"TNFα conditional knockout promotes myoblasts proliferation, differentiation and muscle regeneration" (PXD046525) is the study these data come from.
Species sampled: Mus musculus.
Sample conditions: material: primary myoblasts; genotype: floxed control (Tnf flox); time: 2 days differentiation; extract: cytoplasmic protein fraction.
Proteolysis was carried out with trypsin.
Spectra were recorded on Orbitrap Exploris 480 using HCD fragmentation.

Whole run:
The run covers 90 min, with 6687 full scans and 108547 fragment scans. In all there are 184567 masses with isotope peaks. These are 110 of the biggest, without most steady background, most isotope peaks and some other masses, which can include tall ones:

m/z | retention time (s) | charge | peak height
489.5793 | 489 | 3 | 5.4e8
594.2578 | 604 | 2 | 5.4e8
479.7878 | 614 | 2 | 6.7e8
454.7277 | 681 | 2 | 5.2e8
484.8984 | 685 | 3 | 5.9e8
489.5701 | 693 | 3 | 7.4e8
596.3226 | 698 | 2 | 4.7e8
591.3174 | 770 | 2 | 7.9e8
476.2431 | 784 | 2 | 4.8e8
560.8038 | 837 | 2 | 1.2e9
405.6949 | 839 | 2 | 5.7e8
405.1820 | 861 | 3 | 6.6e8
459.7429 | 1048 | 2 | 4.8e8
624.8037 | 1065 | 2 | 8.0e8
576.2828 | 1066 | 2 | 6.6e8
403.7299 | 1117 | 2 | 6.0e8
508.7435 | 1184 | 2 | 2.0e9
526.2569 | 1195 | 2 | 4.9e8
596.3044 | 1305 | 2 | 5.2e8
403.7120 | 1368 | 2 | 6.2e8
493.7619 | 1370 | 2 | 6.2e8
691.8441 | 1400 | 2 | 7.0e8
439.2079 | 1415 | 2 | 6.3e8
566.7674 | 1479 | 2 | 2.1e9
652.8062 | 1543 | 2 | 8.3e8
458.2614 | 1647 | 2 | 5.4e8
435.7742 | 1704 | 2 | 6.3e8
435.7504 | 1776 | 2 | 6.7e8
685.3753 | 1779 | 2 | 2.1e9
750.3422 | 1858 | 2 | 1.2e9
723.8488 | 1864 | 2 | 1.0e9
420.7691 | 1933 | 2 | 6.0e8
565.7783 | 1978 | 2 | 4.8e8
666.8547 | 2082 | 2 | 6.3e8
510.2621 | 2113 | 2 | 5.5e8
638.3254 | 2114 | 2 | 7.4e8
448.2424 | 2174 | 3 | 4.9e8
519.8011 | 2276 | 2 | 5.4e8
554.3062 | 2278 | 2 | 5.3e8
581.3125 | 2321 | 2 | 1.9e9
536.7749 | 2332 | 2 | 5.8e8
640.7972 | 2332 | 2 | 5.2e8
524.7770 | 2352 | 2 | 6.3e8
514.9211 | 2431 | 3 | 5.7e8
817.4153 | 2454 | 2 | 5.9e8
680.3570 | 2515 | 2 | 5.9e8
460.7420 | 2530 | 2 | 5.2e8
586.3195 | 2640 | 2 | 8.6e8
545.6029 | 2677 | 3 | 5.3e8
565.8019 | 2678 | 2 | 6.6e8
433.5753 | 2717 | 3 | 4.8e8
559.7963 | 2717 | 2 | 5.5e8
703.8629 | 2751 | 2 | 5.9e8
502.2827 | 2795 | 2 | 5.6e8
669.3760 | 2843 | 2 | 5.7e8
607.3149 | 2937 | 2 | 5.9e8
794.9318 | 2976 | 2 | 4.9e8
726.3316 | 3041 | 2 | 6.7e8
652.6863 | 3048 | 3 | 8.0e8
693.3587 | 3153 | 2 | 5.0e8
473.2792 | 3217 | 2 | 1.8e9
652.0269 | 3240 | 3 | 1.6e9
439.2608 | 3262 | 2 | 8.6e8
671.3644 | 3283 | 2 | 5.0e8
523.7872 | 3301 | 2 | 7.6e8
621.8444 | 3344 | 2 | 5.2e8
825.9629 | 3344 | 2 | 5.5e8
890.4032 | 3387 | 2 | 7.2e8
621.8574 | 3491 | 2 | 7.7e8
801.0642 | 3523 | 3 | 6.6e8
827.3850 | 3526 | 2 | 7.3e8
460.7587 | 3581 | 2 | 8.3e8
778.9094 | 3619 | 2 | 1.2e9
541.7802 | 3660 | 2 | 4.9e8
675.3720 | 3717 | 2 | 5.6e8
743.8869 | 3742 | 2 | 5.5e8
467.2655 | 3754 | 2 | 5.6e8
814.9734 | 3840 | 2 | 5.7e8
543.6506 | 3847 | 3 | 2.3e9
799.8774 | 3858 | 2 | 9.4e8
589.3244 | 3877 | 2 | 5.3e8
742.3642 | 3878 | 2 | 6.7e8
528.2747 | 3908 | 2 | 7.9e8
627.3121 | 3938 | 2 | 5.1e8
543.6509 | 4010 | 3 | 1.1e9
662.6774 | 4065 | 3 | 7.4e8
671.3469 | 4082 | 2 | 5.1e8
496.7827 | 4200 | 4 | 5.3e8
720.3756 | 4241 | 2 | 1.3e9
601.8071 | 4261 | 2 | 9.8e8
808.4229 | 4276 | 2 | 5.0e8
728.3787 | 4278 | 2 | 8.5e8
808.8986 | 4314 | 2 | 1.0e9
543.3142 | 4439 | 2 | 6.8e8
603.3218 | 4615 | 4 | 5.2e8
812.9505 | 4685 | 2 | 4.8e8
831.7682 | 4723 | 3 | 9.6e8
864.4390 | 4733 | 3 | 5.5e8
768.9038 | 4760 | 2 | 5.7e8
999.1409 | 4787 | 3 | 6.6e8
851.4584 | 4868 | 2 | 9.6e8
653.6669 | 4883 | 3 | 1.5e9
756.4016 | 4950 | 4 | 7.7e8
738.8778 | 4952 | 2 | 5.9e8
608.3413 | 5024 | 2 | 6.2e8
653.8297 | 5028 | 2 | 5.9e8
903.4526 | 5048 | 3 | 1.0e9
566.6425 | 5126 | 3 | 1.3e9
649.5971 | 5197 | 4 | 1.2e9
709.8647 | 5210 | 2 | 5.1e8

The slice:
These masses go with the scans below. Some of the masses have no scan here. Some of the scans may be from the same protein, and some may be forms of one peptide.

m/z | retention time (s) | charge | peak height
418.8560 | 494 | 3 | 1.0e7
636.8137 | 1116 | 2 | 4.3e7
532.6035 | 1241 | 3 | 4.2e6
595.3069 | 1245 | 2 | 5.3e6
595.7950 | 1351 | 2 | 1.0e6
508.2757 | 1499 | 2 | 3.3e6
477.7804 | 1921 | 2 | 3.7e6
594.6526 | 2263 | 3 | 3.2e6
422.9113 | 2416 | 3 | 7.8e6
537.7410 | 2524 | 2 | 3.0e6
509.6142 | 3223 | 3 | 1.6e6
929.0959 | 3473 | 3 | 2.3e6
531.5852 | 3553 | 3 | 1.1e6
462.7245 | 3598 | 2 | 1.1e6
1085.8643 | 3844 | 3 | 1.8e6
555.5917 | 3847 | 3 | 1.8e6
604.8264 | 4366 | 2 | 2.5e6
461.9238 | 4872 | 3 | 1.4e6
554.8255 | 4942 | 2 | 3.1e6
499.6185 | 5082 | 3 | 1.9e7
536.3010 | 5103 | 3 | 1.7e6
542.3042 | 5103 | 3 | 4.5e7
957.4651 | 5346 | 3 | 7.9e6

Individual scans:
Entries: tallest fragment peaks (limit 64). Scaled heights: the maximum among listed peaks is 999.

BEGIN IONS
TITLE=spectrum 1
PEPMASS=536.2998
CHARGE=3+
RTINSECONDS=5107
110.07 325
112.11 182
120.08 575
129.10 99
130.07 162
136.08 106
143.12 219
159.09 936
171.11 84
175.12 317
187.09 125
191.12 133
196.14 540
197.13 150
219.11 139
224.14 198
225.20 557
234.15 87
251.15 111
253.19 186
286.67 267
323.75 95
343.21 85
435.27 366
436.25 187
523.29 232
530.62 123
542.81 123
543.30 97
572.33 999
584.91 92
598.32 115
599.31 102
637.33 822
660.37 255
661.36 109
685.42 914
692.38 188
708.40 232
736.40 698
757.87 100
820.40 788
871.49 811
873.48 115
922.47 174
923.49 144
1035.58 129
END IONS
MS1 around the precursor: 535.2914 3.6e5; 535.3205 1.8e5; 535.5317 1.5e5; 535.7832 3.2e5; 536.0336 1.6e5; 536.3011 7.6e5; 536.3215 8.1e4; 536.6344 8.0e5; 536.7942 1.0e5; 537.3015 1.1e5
What each peak is: 175.12 = y_1, 435.27 = y_3, 572.33 = y_4, 286.67 = y_4(2+), 685.42 = y_5, 343.21 = y_5(2+), 871.49 = y_6, 436.25 = y_6(2+), 542.81 = y_8(2+), 598.32 = y_9(2+), 523.29 = b_5, 637.33 = b_6, 736.40 = b_7, 224.14 = b_2-H2O, 708.40 = a_7, 530.62 = p-NH3(3+), 143.12 = int IG-CO, 171.11 = int IG, 251.15 = int LH, 110.07 = H immonium, 120.08 = F immonium, 159.09 = W immonium
Matches:
1. QIGLE[-18.0106]NVWLHFIR (80%)
2. something else (20%)

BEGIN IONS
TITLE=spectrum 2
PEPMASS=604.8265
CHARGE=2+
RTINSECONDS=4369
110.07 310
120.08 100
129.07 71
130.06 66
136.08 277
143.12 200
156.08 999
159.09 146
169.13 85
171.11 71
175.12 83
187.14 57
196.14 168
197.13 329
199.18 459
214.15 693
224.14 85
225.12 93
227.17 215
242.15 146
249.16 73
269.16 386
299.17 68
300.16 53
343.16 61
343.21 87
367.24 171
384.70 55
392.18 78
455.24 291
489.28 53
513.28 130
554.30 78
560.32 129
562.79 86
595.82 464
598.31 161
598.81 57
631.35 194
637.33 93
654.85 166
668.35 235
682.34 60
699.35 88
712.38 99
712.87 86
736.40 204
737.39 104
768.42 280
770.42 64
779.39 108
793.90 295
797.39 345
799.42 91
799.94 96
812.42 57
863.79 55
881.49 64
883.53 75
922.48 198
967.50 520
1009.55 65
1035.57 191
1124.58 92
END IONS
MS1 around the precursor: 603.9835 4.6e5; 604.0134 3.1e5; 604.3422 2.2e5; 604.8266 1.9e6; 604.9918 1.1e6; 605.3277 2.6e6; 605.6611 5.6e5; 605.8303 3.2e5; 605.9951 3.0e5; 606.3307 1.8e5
What each peak is: 156.08 = y_1, 269.16 = y_2, 455.24 = y_3, 554.30 = y_4, 668.35 = y_5, 797.39 = y_6, 967.50 = y_8, 242.15 = b_2, 299.17 = b_3, 779.39 = y_6-H2O, 224.14 = b_2-H2O, 225.12 = b_2-NH3, 637.33 = b_6-H2O, 736.40 = b_7-H2O, 737.39 = b_7-NH3, 922.48 = b_8-H2O, 1035.57 = b_9-H2O, 214.15 = a_2, 595.82 = p-H2O(2+), 143.12 = int IG-CO, 171.11 = int IG, 300.16 = int GLE, 343.16 = int ENV, 110.07 = H immonium, 159.09 = W immonium
Matches:
1. QIGLENVWLH (99%)

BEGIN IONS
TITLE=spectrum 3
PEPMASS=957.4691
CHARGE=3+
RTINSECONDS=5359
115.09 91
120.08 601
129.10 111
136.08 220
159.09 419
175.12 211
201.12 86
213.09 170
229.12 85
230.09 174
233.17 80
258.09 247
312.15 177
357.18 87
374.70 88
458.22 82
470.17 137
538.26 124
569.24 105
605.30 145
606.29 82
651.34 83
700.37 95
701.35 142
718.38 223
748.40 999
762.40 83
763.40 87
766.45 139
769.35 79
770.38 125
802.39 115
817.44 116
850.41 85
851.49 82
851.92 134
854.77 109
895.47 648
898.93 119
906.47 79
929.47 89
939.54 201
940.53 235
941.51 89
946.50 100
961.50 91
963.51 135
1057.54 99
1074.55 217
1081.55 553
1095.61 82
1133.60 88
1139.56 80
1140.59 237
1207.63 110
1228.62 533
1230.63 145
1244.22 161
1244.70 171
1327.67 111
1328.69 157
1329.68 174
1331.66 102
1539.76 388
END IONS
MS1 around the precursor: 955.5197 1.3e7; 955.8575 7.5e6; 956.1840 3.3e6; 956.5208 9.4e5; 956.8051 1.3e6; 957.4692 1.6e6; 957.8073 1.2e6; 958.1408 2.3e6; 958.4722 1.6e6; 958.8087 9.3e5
What each peak is: 175.12 = y_1, 538.26 = y_4, 651.34 = y_5, 748.40 = y_6, 374.70 = y_6(2+), 895.47 = y_7, 1081.55 = y_8, 1228.62 = y_9, 1327.67 = y_10, 1539.76 = y_12, 770.38 = y_12(2+), 850.41 = y_13(2+), 898.93 = y_14(2+), 605.30 = b_5, 718.38 = b_6, 817.44 = b_7, 946.50 = b_8, 1074.55 = b_9, 606.29 = y_9-NH3(2+), 700.37 = b_6-H2O, 701.35 = b_6-NH3, 929.47 = b_8-NH3, 1057.54 = b_9-NH3, 233.17 = a_2, 201.12 = int VE-CO, 213.09 = int PD, 229.12 = int VE, 230.09 = int PC[+57.0215]-CO, 258.09 = int PC[+57.0215], 312.15 = int PDV, 357.18 = int ENI, 458.22 = int TENI, 470.17 = int PC[+57.0215]PD, 569.24 = int PC[+57.0215]PDV, 120.08 = F immonium, 159.09 = W immonium
Matches:
1. IFTENIVEQPC[+57.0215]PDVFWFPIFSER (99%)

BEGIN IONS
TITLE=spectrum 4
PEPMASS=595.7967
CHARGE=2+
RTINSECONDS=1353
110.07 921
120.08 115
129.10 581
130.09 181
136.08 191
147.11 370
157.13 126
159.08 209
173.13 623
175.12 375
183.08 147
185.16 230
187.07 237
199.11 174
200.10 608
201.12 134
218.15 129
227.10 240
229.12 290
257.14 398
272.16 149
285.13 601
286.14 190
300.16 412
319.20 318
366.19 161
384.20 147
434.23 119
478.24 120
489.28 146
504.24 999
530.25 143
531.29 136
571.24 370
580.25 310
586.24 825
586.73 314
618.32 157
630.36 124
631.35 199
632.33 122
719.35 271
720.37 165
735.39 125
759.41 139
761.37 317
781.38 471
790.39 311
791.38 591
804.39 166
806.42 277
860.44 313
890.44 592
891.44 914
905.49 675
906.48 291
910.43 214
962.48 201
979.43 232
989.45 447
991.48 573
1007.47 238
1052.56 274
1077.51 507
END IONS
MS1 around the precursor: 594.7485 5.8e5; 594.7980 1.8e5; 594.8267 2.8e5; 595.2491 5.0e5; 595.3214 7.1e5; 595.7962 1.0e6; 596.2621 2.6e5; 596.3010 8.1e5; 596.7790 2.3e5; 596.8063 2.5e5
What each peak is: 147.11 = y_1, 632.33 = y_5, 719.35 = y_6, 790.39 = y_7, 891.44 = y_8, 962.48 = y_9, 1077.51 = y_10, 229.12 = b_2, 300.16 = b_3, 129.10 = y_1-H2O, 130.09 = y_1-NH3, 530.25 = y_10-H2O(2+), 201.12 = a_2, 272.16 = a_3
Matches:
1. LN[+0.9840]ATASLEQDK (90%)

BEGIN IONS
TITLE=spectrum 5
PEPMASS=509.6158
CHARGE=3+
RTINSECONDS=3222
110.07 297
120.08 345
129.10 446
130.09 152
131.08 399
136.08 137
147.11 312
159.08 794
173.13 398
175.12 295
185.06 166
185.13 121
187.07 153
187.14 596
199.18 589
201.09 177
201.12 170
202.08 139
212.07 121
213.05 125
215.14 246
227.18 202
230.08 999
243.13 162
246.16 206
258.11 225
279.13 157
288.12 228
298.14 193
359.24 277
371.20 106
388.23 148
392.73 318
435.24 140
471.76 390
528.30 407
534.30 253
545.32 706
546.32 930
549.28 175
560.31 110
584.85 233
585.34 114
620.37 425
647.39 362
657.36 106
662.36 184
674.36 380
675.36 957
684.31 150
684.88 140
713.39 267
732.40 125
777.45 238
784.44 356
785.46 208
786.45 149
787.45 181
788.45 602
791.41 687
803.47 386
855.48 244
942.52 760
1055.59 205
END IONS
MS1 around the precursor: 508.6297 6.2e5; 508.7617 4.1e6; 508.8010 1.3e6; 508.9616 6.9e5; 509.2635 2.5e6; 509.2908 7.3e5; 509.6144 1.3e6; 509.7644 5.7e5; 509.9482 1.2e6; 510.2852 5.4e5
What each peak is: 279.13 = y_2, 435.24 = y_3, 534.30 = y_4, 647.39 = y_5, 784.44 = y_6, 392.73 = y_6(2+), 855.48 = y_7, 942.52 = y_8, 471.76 = y_8(2+), 1055.59 = y_9, 528.30 = y_9(2+), 584.85 = y_10(2+), 620.37 = y_11(2+), 684.88 = y_12(2+), 713.39 = y_13(2+), 159.08 = b_2, 288.12 = b_3, 131.08 = a_2, 258.11 = int GEA, 371.20 = int GEAL, 110.07 = H immonium, 136.08 = Y immonium
Matches:
1. TGEALISAHLVRPY (99%)

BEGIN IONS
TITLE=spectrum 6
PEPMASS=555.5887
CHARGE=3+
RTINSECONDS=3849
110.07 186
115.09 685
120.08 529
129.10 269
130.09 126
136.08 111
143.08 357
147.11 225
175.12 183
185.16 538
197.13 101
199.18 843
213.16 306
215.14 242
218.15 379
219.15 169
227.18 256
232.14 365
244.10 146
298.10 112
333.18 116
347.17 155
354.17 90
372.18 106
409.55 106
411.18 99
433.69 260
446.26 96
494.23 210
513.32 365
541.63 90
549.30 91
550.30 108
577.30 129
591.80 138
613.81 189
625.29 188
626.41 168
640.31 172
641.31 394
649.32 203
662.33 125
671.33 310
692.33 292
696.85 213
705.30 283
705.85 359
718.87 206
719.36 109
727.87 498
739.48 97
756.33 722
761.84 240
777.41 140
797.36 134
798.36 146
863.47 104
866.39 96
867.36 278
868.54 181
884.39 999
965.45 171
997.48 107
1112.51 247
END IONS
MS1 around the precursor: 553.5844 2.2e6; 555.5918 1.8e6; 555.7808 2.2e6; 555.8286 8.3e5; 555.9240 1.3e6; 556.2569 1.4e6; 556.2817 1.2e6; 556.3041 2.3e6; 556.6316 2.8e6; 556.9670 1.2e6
What each peak is: 147.11 = y_1, 218.15 = y_2, 333.18 = y_3, 446.26 = y_4, 577.30 = y_5, 692.33 = y_6, 965.45 = y_8, 1112.51 = y_9, 625.29 = y_10(2+), 705.30 = y_11(2+), 761.84 = y_12(2+), 797.36 = y_13(2+), 143.08 = b_2, 129.10 = y_1-H2O, 130.09 = y_1-NH3, 115.09 = a_2, 411.18 = int LC[+57.0215]H, 110.07 = H immonium, 120.08 = F immonium
Matches:
1. AALC[+57.0215]HFC[+57.0215]IDMLN[+0.9840]AK (90%)

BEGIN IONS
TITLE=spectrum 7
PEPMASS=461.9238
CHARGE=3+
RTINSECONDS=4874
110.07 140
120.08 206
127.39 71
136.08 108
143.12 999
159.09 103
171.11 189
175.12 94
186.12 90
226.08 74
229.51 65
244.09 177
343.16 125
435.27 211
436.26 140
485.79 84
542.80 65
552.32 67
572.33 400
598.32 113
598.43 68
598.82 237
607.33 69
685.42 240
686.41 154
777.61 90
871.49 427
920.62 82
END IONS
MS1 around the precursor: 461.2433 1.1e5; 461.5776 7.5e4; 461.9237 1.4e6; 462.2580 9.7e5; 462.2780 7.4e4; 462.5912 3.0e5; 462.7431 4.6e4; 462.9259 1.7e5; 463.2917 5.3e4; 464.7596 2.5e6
What each peak is: 175.12 = y_1, 435.27 = y_3, 572.33 = y_4, 685.42 = y_5, 871.49 = y_6, 436.26 = y_6(2+), 485.79 = y_7(2+), 542.80 = y_8(2+), 607.33 = y_9(2+), 171.11 = b_2, 598.32 = y_9-H2O(2+), 598.82 = y_9-NH3(2+), 143.12 = a_2, 226.08 = int EN-H2O, 244.09 = int EN, 343.16 = int ENV, 110.07 = H immonium, 120.08 = F immonium, 159.09 = W immonium
Matches:
1. GLENVWLHFIR (99%)

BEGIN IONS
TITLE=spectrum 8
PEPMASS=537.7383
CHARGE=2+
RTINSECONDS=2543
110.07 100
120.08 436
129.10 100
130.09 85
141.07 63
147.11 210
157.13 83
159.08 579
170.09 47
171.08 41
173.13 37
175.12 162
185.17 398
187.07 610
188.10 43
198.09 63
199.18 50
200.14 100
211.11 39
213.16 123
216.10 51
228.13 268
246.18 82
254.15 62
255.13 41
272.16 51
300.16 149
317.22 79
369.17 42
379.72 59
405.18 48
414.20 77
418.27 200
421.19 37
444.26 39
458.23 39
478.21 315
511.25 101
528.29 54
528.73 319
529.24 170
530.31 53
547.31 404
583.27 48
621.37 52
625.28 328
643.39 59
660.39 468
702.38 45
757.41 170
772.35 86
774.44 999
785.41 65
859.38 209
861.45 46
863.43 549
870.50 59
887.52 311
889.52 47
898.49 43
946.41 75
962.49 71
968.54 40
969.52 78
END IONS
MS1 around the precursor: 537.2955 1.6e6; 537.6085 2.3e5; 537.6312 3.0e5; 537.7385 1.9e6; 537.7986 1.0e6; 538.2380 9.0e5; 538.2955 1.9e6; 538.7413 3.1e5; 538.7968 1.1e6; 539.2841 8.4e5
What each peak is: 175.12 = y_1, 421.19 = y_3, 478.21 = y_4, 625.28 = y_5, 772.35 = y_6, 859.38 = y_7, 946.41 = y_8, 216.10 = b_2, 198.09 = b_2-H2O, 188.10 = a_2, 528.73 = p-H2O(2+), 120.08 = F immonium
Matches:
1. QSSFFGMDR (99%)

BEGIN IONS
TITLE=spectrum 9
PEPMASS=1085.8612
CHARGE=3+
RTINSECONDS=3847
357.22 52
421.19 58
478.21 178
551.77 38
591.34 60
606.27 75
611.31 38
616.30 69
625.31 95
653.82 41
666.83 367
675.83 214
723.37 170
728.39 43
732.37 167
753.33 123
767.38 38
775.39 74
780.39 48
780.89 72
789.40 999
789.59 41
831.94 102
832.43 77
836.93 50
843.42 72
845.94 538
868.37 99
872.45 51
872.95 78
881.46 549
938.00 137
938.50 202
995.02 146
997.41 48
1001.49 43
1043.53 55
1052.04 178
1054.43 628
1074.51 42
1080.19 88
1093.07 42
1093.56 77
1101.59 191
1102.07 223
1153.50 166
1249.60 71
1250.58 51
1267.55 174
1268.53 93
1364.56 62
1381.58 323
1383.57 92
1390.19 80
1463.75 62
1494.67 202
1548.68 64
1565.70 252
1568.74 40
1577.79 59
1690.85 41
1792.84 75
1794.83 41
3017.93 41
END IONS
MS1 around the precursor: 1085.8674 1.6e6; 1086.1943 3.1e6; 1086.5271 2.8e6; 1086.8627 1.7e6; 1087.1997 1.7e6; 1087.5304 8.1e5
What each peak is: 421.19 = y_4, 478.21 = y_5, 606.27 = y_6, 753.33 = y_7, 868.37 = y_8, 997.41 = y_9, 1054.43 = y_10, 1153.50 = y_11, 1267.55 = y_12, 1381.58 = y_13, 1494.67 = y_14, 1565.70 = y_15, 1792.84 = y_17, 357.22 = b_3, 591.34 = b_5, 728.39 = b_6, 843.42 = b_7, 1001.49 = b_9, 551.77 = b_10(2+), 1249.60 = b_11, 625.31 = b_11(2+), 675.83 = b_12(2+), 1463.75 = b_13, 732.37 = b_13(2+), 1577.79 = b_14, 789.40 = b_14(2+), 1690.85 = b_15, 845.94 = b_15(2+), 881.46 = b_16(2+), 938.00 = b_17(2+), 995.02 = b_18(2+), 1052.04 = b_19(2+), 1101.59 = b_20(2+), 1364.56 = y_13-NH3, 1548.68 = y_15-NH3, 616.30 = b_11-H2O(2+), 666.83 = b_12-H2O(2+), 723.37 = b_13-H2O(2+), 780.39 = b_14-H2O(2+), 780.89 = b_14-NH3(2+), 836.93 = b_15-H2O(2+), 872.45 = b_16-H2O(2+), 872.95 = b_16-NH3(2+), 1043.53 = b_19-NH3(2+), 1093.07 = b_20-NH3(2+), 1080.19 = p-NH3(3+), 1093.56 = b_20-NH3(2+) isotope
Matches:
1. SLRPHHDASTFTINIALNNVGEDFQGGGC[+57.0215]K (99%)

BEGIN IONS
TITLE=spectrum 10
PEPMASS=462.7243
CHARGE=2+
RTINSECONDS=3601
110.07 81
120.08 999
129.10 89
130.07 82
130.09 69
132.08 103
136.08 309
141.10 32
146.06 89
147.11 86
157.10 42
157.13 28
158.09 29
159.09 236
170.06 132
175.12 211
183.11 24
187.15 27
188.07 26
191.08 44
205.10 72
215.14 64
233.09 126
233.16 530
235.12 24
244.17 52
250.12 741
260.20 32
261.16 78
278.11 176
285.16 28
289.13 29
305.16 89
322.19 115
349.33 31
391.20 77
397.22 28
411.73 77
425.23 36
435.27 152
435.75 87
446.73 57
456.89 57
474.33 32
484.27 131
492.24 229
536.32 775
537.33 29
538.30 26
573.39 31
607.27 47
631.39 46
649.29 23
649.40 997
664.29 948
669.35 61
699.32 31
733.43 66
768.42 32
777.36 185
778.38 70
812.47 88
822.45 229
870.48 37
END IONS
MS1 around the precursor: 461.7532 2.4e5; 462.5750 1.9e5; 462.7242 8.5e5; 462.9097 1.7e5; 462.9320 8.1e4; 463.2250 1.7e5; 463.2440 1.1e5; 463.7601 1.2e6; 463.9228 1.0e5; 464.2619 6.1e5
What each peak is: 175.12 = y_1, 492.24 = y_3, 607.27 = y_4, 664.29 = y_5, 777.36 = y_6, 261.16 = b_2, 158.09 = y_1-NH3, 289.13 = y_2-NH3, 233.16 = a_2, 120.08 = F immonium, 159.09 = W immonium
Matches:
1. FLGDWMR (98%)

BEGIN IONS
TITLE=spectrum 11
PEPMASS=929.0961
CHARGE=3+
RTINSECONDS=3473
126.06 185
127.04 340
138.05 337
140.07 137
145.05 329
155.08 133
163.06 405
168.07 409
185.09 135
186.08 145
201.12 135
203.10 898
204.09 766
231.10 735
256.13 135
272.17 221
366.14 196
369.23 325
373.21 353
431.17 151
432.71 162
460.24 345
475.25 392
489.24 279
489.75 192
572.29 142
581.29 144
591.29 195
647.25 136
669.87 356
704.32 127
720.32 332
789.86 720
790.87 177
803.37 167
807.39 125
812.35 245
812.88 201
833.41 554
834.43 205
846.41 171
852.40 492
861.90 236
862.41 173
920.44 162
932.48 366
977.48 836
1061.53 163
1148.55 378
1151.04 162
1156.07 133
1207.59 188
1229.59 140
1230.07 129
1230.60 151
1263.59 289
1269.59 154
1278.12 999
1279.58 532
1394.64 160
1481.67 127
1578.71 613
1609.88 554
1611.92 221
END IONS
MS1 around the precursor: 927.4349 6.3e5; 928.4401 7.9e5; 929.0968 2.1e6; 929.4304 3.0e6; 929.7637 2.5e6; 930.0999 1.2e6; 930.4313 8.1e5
What each peak is: 373.21 = y_3, 460.24 = y_4, 591.29 = y_5, 720.32 = y_6, 833.41 = y_7, 932.48 = y_8, 1061.53 = y_9, 1148.55 = y_10, 1263.59 = y_11, 1394.64 = y_12, 1481.67 = y_13, 1578.71 = y_14, 789.86 = y_14(2+), 846.41 = y_15(2+), 852.40 = y_24(3+), 231.10 = b_2, 1269.59 = y_24-NH3(2+), 203.10 = a_2, 256.13 = int PGT
Matches:
1. TEPGTATNHQGLPSMDSEVLEMSPEK (99%)

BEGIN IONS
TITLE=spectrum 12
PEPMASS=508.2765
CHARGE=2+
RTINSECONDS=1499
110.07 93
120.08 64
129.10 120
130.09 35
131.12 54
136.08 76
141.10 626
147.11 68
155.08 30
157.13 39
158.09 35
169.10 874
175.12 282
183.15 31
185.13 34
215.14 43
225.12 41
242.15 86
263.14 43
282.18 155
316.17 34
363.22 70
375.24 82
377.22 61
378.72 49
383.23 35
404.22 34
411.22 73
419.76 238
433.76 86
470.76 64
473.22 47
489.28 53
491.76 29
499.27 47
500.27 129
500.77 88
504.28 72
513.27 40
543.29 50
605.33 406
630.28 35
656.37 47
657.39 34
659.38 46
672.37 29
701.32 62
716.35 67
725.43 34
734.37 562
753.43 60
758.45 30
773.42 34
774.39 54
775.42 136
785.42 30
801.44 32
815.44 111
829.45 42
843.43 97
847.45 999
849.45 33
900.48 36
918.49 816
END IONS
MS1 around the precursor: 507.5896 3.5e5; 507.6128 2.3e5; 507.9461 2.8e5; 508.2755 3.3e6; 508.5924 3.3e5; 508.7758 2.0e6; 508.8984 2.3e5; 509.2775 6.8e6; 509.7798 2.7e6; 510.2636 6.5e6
What each peak is: 175.12 = y_1, 375.24 = y_3, 504.28 = y_4, 605.33 = y_5, 734.37 = y_6, 847.45 = y_7, 918.49 = y_8, 169.10 = b_2, 282.18 = b_3, 411.22 = b_4, 158.09 = y_1-NH3, 829.45 = y_7-H2O, 900.48 = y_8-H2O, 141.10 = a_2, 383.23 = a_4, 499.27 = p-H2O(2+), 157.13 = int AL-CO, 185.13 = int AL, 473.22 = int LETE
Matches:
1. PALETESLR (99%)

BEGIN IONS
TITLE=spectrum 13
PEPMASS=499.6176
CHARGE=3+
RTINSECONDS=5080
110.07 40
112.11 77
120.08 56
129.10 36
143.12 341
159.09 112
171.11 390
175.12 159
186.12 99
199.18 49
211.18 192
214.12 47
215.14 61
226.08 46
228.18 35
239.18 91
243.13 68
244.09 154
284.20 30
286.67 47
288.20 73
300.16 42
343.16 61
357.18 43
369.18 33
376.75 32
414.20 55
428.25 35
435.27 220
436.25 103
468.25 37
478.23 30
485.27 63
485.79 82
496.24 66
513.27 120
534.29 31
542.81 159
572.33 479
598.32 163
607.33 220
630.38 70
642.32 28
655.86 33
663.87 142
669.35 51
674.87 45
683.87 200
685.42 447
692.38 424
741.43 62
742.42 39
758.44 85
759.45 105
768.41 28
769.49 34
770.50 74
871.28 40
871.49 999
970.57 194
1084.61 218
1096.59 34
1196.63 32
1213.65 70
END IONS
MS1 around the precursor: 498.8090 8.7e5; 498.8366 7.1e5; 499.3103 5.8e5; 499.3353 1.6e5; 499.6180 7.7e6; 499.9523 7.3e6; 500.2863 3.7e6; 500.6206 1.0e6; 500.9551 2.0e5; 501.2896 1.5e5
Against scan 7, this peptide measures about 113.08 Da heavier. Shared peaks include scan 7's y_3, y_4, y_5, y_6, y_6(2+), y_7(2+), y_8(2+) and y_9(2+). Shifted by that mass: scan 7's b_2 to 284.20 (b_3 here).
What each peak is: 175.12 = y_1, 288.20 = y_2, 435.27 = y_3, 572.33 = y_4, 286.67 = y_4(2+), 685.42 = y_5, 871.49 = y_6, 436.25 = y_6(2+), 970.57 = y_7, 485.79 = y_7(2+), 1084.61 = y_8, 542.81 = y_8(2+), 1213.65 = y_9, 607.33 = y_9(2+), 663.87 = y_10(2+), 692.38 = y_11(2+), 171.11 = b_2, 284.20 = b_3, 534.29 = y_8-NH3(2+), 1196.63 = y_9-NH3, 598.32 = y_9-H2O(2+), 683.87 = y_11-NH3(2+), 143.12 = a_2, 186.12 = int NV-CO, 214.12 = int NV, 215.14 = int LE-CO, 226.08 = int EN-H2O, 243.13 = int LE, 244.09 = int EN, 300.16 = int GLE, 343.16 = int ENV, 357.18 = int LEN, 414.20 = int GLEN, 110.07 = H immonium, 120.08 = F immonium, 159.09 = W immonium
Matches:
1. IGLENVWLHFIR (99%)

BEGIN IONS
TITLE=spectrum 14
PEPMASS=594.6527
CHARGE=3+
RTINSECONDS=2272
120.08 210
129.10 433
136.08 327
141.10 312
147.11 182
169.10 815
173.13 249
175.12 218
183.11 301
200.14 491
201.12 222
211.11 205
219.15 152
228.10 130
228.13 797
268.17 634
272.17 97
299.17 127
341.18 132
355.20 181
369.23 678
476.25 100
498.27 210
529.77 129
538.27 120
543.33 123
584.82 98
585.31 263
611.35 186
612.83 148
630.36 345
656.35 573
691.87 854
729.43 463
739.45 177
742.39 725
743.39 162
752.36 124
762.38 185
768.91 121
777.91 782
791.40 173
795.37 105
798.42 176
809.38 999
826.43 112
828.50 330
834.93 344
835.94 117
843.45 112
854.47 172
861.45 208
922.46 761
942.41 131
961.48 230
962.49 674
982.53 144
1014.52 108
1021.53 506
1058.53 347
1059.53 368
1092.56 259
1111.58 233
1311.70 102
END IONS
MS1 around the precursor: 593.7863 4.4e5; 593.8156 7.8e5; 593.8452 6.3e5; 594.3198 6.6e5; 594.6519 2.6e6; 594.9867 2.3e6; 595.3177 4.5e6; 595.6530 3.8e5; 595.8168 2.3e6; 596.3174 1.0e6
What each peak is: 175.12 = y_1, 272.17 = y_2, 369.23 = y_3, 498.27 = y_4, 611.35 = y_5, 739.45 = y_6, 854.47 = y_7, 982.53 = y_8, 1111.58 = y_9, 612.83 = y_10(2+), 656.35 = y_11(2+), 691.87 = y_12(2+), 742.39 = y_13(2+), 777.91 = y_14(2+), 834.93 = y_15(2+), 228.13 = b_2, 299.17 = b_3, 768.91 = y_14-H2O(2+), 211.11 = b_2-NH3, 200.14 = a_2
Matches:
1. LNATASLEQDKIEPPR (99%)
Further peaks fit a co-eluting peptide: PAVLGFEGSANK (2+), giving 147.11 = y_1, 169.10 = b_2, 268.17 = b_3, 476.25 = y_5, 752.36 = y_7, 809.38 = y_8, 922.46 = y_9, 1021.53 = y_10

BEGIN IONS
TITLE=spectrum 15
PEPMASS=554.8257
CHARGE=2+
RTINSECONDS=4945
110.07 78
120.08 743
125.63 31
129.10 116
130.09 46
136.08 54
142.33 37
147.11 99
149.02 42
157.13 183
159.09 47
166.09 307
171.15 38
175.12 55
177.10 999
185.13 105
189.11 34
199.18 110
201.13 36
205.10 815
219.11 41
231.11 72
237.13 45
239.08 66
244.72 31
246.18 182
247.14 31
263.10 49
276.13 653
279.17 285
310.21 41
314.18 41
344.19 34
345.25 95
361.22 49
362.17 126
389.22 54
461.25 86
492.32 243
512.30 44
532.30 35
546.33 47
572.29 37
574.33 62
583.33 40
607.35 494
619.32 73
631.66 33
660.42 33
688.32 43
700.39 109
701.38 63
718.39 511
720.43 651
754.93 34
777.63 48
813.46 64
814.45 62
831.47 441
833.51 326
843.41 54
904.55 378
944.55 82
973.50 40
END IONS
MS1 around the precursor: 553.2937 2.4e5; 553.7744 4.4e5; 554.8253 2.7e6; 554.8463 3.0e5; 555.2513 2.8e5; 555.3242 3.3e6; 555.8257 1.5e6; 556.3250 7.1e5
What each peak is: 147.11 = y_1, 246.18 = y_2, 345.25 = y_3, 492.32 = y_4, 607.35 = y_5, 720.43 = y_6, 833.51 = y_7, 904.55 = y_8, 205.10 = b_2, 276.13 = b_3, 389.22 = b_4, 129.10 = y_1-H2O, 130.09 = y_1-NH3, 177.10 = a_2, 361.22 = a_4, 157.13 = int AL-CO, 185.13 = int AL, 219.11 = int FA, 247.14 = int FV, 263.10 = int N[+0.9840]F, 362.17 = int N[+0.9840]FV, 120.08 = F immonium
Matches:
1. GFALLN[+0.9840]FVVK (99%)

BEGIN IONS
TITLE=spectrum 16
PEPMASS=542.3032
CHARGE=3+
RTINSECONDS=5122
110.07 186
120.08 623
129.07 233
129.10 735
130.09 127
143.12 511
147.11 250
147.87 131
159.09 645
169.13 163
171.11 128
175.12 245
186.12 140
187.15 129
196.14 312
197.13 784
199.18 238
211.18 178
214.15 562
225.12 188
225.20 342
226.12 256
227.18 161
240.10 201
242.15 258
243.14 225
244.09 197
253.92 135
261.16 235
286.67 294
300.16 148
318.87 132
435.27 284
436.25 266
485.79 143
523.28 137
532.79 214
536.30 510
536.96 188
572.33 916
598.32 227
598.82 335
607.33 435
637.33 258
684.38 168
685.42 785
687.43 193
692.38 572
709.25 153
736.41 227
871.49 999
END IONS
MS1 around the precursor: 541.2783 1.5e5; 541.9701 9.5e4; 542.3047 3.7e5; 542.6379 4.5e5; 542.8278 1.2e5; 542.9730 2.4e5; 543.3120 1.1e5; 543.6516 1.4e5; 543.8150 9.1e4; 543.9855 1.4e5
Relative to scan 13, the neutral mass is about 128.06 Da heavier. Shared peaks include that scan's y_4, y_4(2+), y_5, y_6, y_6(2+), y_7(2+), y_9(2+) and y_11(2+).
What each peak is: 175.12 = y_1, 435.27 = y_3, 572.33 = y_4, 286.67 = y_4(2+), 685.42 = y_5, 871.49 = y_6, 436.25 = y_6(2+), 485.79 = y_7(2+), 607.33 = y_9(2+), 692.38 = y_11(2+), 242.15 = b_2, 598.32 = y_9-H2O(2+), 598.82 = y_9-NH3(2+), 225.12 = b_2-NH3, 637.33 = b_6-H2O, 736.41 = b_7-H2O, 214.15 = a_2, 536.30 = p-H2O(3+), 143.12 = int IG-CO, 171.11 = int IG, 243.14 = int LE, 244.09 = int EN, 300.16 = int GLE, 110.07 = H immonium, 120.08 = F immonium, 159.09 = W immonium
Matches:
1. QIGLENVWLHFIR (99%)

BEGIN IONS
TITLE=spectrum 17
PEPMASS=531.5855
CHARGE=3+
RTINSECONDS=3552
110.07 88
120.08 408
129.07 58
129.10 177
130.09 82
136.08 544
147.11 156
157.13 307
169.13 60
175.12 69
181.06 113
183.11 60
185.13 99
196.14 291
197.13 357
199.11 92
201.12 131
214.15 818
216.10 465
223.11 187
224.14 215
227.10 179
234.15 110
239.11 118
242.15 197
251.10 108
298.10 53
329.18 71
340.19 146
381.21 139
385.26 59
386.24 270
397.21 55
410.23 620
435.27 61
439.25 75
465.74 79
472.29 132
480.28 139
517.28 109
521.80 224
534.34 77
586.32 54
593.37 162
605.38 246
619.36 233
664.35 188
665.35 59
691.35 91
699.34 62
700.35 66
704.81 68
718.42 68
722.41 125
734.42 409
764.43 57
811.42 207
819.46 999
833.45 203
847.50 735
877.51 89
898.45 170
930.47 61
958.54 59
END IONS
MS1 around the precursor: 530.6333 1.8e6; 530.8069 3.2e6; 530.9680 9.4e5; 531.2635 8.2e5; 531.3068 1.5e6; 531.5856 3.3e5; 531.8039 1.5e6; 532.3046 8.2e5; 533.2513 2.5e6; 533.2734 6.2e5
What each peak is: 147.11 = y_1, 691.35 = y_6, 704.81 = y_11(2+), 185.13 = b_2, 129.10 = y_1-H2O, 130.09 = y_1-NH3, 201.12 = y_2-NH3, 157.13 = a_2, 110.07 = H immonium, 120.08 = F immonium
Matches:
1. ALC[+57.0215]HFC[+57.0215]IDMLNAK (30%)
2. something else (70%)

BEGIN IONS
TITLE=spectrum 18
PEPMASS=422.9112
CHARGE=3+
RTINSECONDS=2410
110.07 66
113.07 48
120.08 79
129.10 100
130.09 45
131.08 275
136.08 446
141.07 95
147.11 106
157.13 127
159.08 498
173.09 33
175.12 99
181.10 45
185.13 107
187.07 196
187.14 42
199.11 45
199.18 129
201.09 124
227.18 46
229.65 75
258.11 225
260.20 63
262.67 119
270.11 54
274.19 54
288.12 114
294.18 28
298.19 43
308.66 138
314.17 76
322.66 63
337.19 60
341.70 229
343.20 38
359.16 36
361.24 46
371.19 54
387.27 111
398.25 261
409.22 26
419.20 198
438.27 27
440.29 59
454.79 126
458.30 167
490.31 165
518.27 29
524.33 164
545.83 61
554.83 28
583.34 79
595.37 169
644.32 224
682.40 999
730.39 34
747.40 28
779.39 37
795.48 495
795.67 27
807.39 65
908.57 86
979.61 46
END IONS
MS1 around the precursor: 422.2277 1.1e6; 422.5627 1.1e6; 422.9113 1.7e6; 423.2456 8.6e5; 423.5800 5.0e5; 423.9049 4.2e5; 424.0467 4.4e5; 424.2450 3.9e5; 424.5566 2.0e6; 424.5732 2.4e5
Compared with scan 5, the neutral mass is about 260.11 Da lighter. Recurring here: that scan's b_2 and b_3. Moved by the same mass, divided by the ion's charge: scan 5's y_4 to 274.19 (y_2 here), y_5 to 387.27 (y_3 here), y_6 to 524.33 (y_4 here), y_6(2+) to 262.67 (y_4(2+) here), y_7 to 595.37 (y_5 here).
What each peak is: 175.12 = y_1, 274.19 = y_2, 387.27 = y_3, 524.33 = y_4, 262.67 = y_4(2+), 595.37 = y_5, 298.19 = y_5(2+), 682.40 = y_6, 341.70 = y_6(2+), 795.48 = y_7, 398.25 = y_7(2+), 908.57 = y_8, 454.79 = y_8(2+), 979.61 = y_9, 490.31 = y_9(2+), 554.83 = y_10(2+), 583.34 = y_11(2+), 159.08 = b_2, 288.12 = b_3, 359.16 = b_4, 545.83 = y_10-H2O(2+), 141.07 = b_2-H2O, 270.11 = b_3-H2O, 131.08 = a_2, 157.13 = int AL-CO, 173.09 = int EA-CO, 185.13 = int AL, 187.07 = int GE, 199.18 = int LI-CO, 201.09 = int EA, 227.18 = int LI, 258.11 = int GEA, 314.17 = int EAL, 371.19 = int GEAL, 409.22 = int ISAH, 110.07 = H immonium
Matches:
1. TGEALISAHLVR (99%)

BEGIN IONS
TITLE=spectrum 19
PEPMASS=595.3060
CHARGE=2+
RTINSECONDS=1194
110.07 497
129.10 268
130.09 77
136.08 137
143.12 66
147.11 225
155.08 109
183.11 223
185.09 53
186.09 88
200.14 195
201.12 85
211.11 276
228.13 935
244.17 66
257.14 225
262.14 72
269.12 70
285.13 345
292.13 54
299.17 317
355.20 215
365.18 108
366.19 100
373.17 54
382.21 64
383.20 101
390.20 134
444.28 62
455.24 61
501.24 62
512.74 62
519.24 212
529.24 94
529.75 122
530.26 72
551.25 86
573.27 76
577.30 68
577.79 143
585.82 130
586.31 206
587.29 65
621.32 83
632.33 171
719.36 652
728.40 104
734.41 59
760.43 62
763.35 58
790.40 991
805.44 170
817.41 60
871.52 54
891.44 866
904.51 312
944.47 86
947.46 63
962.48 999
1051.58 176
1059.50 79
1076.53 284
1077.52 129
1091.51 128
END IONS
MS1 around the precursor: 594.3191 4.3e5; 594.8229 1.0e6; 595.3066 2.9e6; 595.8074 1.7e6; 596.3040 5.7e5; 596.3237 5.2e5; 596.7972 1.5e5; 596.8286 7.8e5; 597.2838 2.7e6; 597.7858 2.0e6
Relative to scan 4, this peptide measures about 0.98 Da lighter. Recurring here: that scan's y_1, y_5, y_6, y_7, y_8 and y_9. Moved by the same mass: that scan's b_2 to 228.13, b_3 to 299.17, y_10 to 1076.53.
What each peak is: 147.11 = y_1, 262.14 = y_2, 390.20 = y_3, 519.24 = y_4, 632.33 = y_5, 719.36 = y_6, 790.40 = y_7, 891.44 = y_8, 962.48 = y_9, 1076.53 = y_10, 228.13 = b_2, 299.17 = b_3, 129.10 = y_1-H2O, 130.09 = y_1-NH3, 373.17 = y_3-NH3, 501.24 = y_4-H2O, 944.47 = y_9-H2O, 1059.50 = y_10-NH3, 211.11 = b_2-NH3, 382.21 = b_4-H2O, 383.20 = b_4-NH3, 200.14 = a_2, 183.11 = int SL-H2O, 186.09 = int NA, 201.12 = int SL
Matches:
1. LNATASLEQDK (99%)
Further peaks fit a co-eluting peptide: HFVALSTNTAK (2+), giving 285.13 = b_2, 455.24 = b_4, 621.32 = y_6, 805.44 = y_8, 904.51 = y_9, 1051.58 = y_10

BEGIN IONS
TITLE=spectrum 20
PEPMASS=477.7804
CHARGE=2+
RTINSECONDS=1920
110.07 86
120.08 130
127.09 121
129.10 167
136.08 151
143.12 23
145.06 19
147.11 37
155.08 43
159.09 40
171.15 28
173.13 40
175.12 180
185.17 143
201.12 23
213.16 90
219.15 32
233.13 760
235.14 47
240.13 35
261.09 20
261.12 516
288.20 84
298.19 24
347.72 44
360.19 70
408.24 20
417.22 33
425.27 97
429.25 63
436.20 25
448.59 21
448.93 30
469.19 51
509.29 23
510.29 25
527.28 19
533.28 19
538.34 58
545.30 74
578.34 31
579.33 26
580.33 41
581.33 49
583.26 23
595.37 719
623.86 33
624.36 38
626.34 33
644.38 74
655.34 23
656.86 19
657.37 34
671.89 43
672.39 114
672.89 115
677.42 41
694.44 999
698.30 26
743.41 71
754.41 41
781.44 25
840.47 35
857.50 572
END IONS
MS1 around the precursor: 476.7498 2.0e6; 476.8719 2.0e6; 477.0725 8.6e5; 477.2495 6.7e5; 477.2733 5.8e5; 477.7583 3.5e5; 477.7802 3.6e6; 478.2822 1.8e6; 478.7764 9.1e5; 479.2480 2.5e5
What each peak is: 175.12 = y_1, 288.20 = y_2, 425.27 = y_3, 538.34 = y_4, 595.37 = y_5, 298.19 = y_5(2+), 694.44 = y_6, 347.72 = y_6(2+), 857.50 = y_7, 429.25 = y_7(2+), 261.12 = b_2, 360.19 = b_3, 417.22 = b_4, 408.24 = y_3-NH3, 578.34 = y_5-NH3, 840.47 = y_7-NH3, 233.13 = a_2, 110.07 = H immonium, 136.08 = Y immonium
Matches:
1. PYVGIHLR (99%)

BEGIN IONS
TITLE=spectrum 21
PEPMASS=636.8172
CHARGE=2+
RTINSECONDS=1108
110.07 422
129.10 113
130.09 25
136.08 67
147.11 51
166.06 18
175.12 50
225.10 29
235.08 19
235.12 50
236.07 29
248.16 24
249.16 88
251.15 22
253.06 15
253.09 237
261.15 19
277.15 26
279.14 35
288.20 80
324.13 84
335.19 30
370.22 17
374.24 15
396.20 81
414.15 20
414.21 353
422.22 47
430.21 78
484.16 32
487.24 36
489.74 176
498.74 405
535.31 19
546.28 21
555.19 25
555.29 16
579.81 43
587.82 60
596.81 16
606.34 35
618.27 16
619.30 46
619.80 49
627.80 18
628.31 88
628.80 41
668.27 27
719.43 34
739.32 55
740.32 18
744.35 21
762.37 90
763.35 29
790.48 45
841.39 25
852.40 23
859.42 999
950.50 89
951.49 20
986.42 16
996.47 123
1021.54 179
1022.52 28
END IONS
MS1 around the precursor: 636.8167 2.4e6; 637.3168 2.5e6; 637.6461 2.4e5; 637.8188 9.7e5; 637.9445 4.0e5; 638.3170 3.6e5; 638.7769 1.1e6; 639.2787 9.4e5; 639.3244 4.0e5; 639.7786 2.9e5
What each peak is: 175.12 = y_1, 288.20 = y_2, 546.28 = y_4, 762.37 = y_6, 859.42 = y_7, 430.21 = y_7(2+), 996.47 = y_8, 498.74 = y_8(2+), 555.29 = y_9(2+), 277.15 = b_2, 414.21 = b_3, 744.35 = y_6-H2O, 489.74 = y_8-H2O(2+), 396.20 = b_3-H2O, 249.16 = a_2, 628.31 = p-NH3(2+), 235.12 = int HP, 251.15 = int IH, 110.07 = H immonium, 136.08 = Y immonium
Matches:
1. YIHPSEEELR (99%)

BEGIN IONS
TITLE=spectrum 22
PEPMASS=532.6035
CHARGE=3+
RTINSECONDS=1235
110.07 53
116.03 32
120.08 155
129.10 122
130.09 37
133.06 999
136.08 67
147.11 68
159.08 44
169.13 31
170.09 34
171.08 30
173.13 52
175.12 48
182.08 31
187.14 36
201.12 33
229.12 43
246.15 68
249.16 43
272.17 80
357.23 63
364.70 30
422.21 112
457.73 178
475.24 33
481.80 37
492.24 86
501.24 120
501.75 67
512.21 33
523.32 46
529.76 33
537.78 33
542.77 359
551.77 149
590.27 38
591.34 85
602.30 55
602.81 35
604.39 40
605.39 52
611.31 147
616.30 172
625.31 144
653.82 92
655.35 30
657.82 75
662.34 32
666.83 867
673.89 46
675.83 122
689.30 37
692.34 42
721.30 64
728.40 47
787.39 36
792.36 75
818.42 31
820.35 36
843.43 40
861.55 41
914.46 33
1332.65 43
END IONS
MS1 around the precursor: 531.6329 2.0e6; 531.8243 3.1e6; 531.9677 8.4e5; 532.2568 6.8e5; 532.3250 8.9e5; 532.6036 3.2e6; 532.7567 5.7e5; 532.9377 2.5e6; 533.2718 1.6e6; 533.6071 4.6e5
Compared with scan 9, this peptide measures about 1659.77 Da lighter. Recurring here: that scan's b_3, b_6, b_10(2+), b_11(2+) and b_12(2+).
What each peak is: 133.06 = y_1, 246.15 = y_2, 201.12 = b_2, 357.23 = b_3, 728.40 = b_6, 364.70 = b_6(2+), 422.21 = b_7(2+), 914.46 = b_8, 457.73 = b_8(2+), 551.77 = b_10(2+), 625.31 = b_11(2+), 675.83 = b_12(2+), 116.03 = y_1-NH3, 229.12 = y_2-NH3, 492.24 = b_9-H2O(2+), 542.77 = b_10-H2O(2+), 616.30 = b_11-H2O(2+), 1332.65 = b_12-H2O, 666.83 = b_12-H2O(2+), 173.13 = a_2, 159.08 = int AS, 110.07 = H immonium, 120.08 = F immonium
Matches:
1. SLRPHHDASTFTIN (99%)

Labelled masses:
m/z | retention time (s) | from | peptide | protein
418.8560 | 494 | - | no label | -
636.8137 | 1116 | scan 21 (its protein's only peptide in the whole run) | YIHPSEEELR | Tmem161a (rests on one peptide)
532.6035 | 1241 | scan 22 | SLRPHHDASTFTIN | Plod2
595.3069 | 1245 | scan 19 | LNATASLEQDK | Wfs1
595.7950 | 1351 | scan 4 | LN[+0.9840]ATASLEQDK | Wfs1
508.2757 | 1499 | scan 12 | PALETESLR | Selenos
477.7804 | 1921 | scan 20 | PYVGIHLR | Pofut1
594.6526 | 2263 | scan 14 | LNATASLEQDKIEPPR | Wfs1
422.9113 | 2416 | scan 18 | TGEALISAHLVR | Pofut1
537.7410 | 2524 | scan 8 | QSSFFGMDR | Pofut1
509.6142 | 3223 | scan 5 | TGEALISAHLVRPY | Pofut1
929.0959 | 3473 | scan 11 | TEPGTATNHQGLPSMDSEVLEMSPEK | Ubxn7
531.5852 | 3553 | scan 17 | ALC[+57.0215]HFC[+57.0215]IDMLNAK (only a guess) | Napa, if the peptide is right
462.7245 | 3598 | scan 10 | FLGDWMR | Wfs1
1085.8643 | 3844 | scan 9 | SLRPHHDASTFTINIALNNVGEDFQGGGC[+57.0215]K | Plod2
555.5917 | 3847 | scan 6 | AALC[+57.0215]HFC[+57.0215]IDMLN[+0.9840]AK | Napa
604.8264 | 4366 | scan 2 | QIGLENVWLH | Plod2
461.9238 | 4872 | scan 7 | GLENVWLHFIR | Plod2
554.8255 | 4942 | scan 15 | GFALLN[+0.9840]FVVK | Plod2
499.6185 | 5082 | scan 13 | IGLENVWLHFIR | Plod2
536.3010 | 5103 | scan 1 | QIGLE[-18.0106]NVWLHFIR (uncertain) | Plod2, if the peptide is right
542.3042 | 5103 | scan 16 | QIGLENVWLHFIR | Plod2
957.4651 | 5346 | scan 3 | IFTENIVEQPC[+57.0215]PDVFWFPIFSER | Plod2

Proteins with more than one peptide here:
- Scans 2, 3, 7, 9, 13, 15, 16 and 22: 8 peptides of Procollagen-lysine,2-oxoglutarate 5-dioxygenase 2 (Plod2, Q9R0B9). These scans cover residues 552-574, 615-627, 645-654 and 662-691 of its 737 residues. Scan 1 may belong here too.
- Scans 4, 10, 14 and 19: 3 peptides of Wolframin (Wfs1, P56695). These scans cover residues 27-42 and 728-734 of its 890 residues.
- Scans 5, 8, 18 and 20: 4 peptides of GDP-fucose protein O-fucosyltransferase 1 (Pofut1, Q91ZW2). These scans cover residues 226-245 and 377-385 of its 393 residues.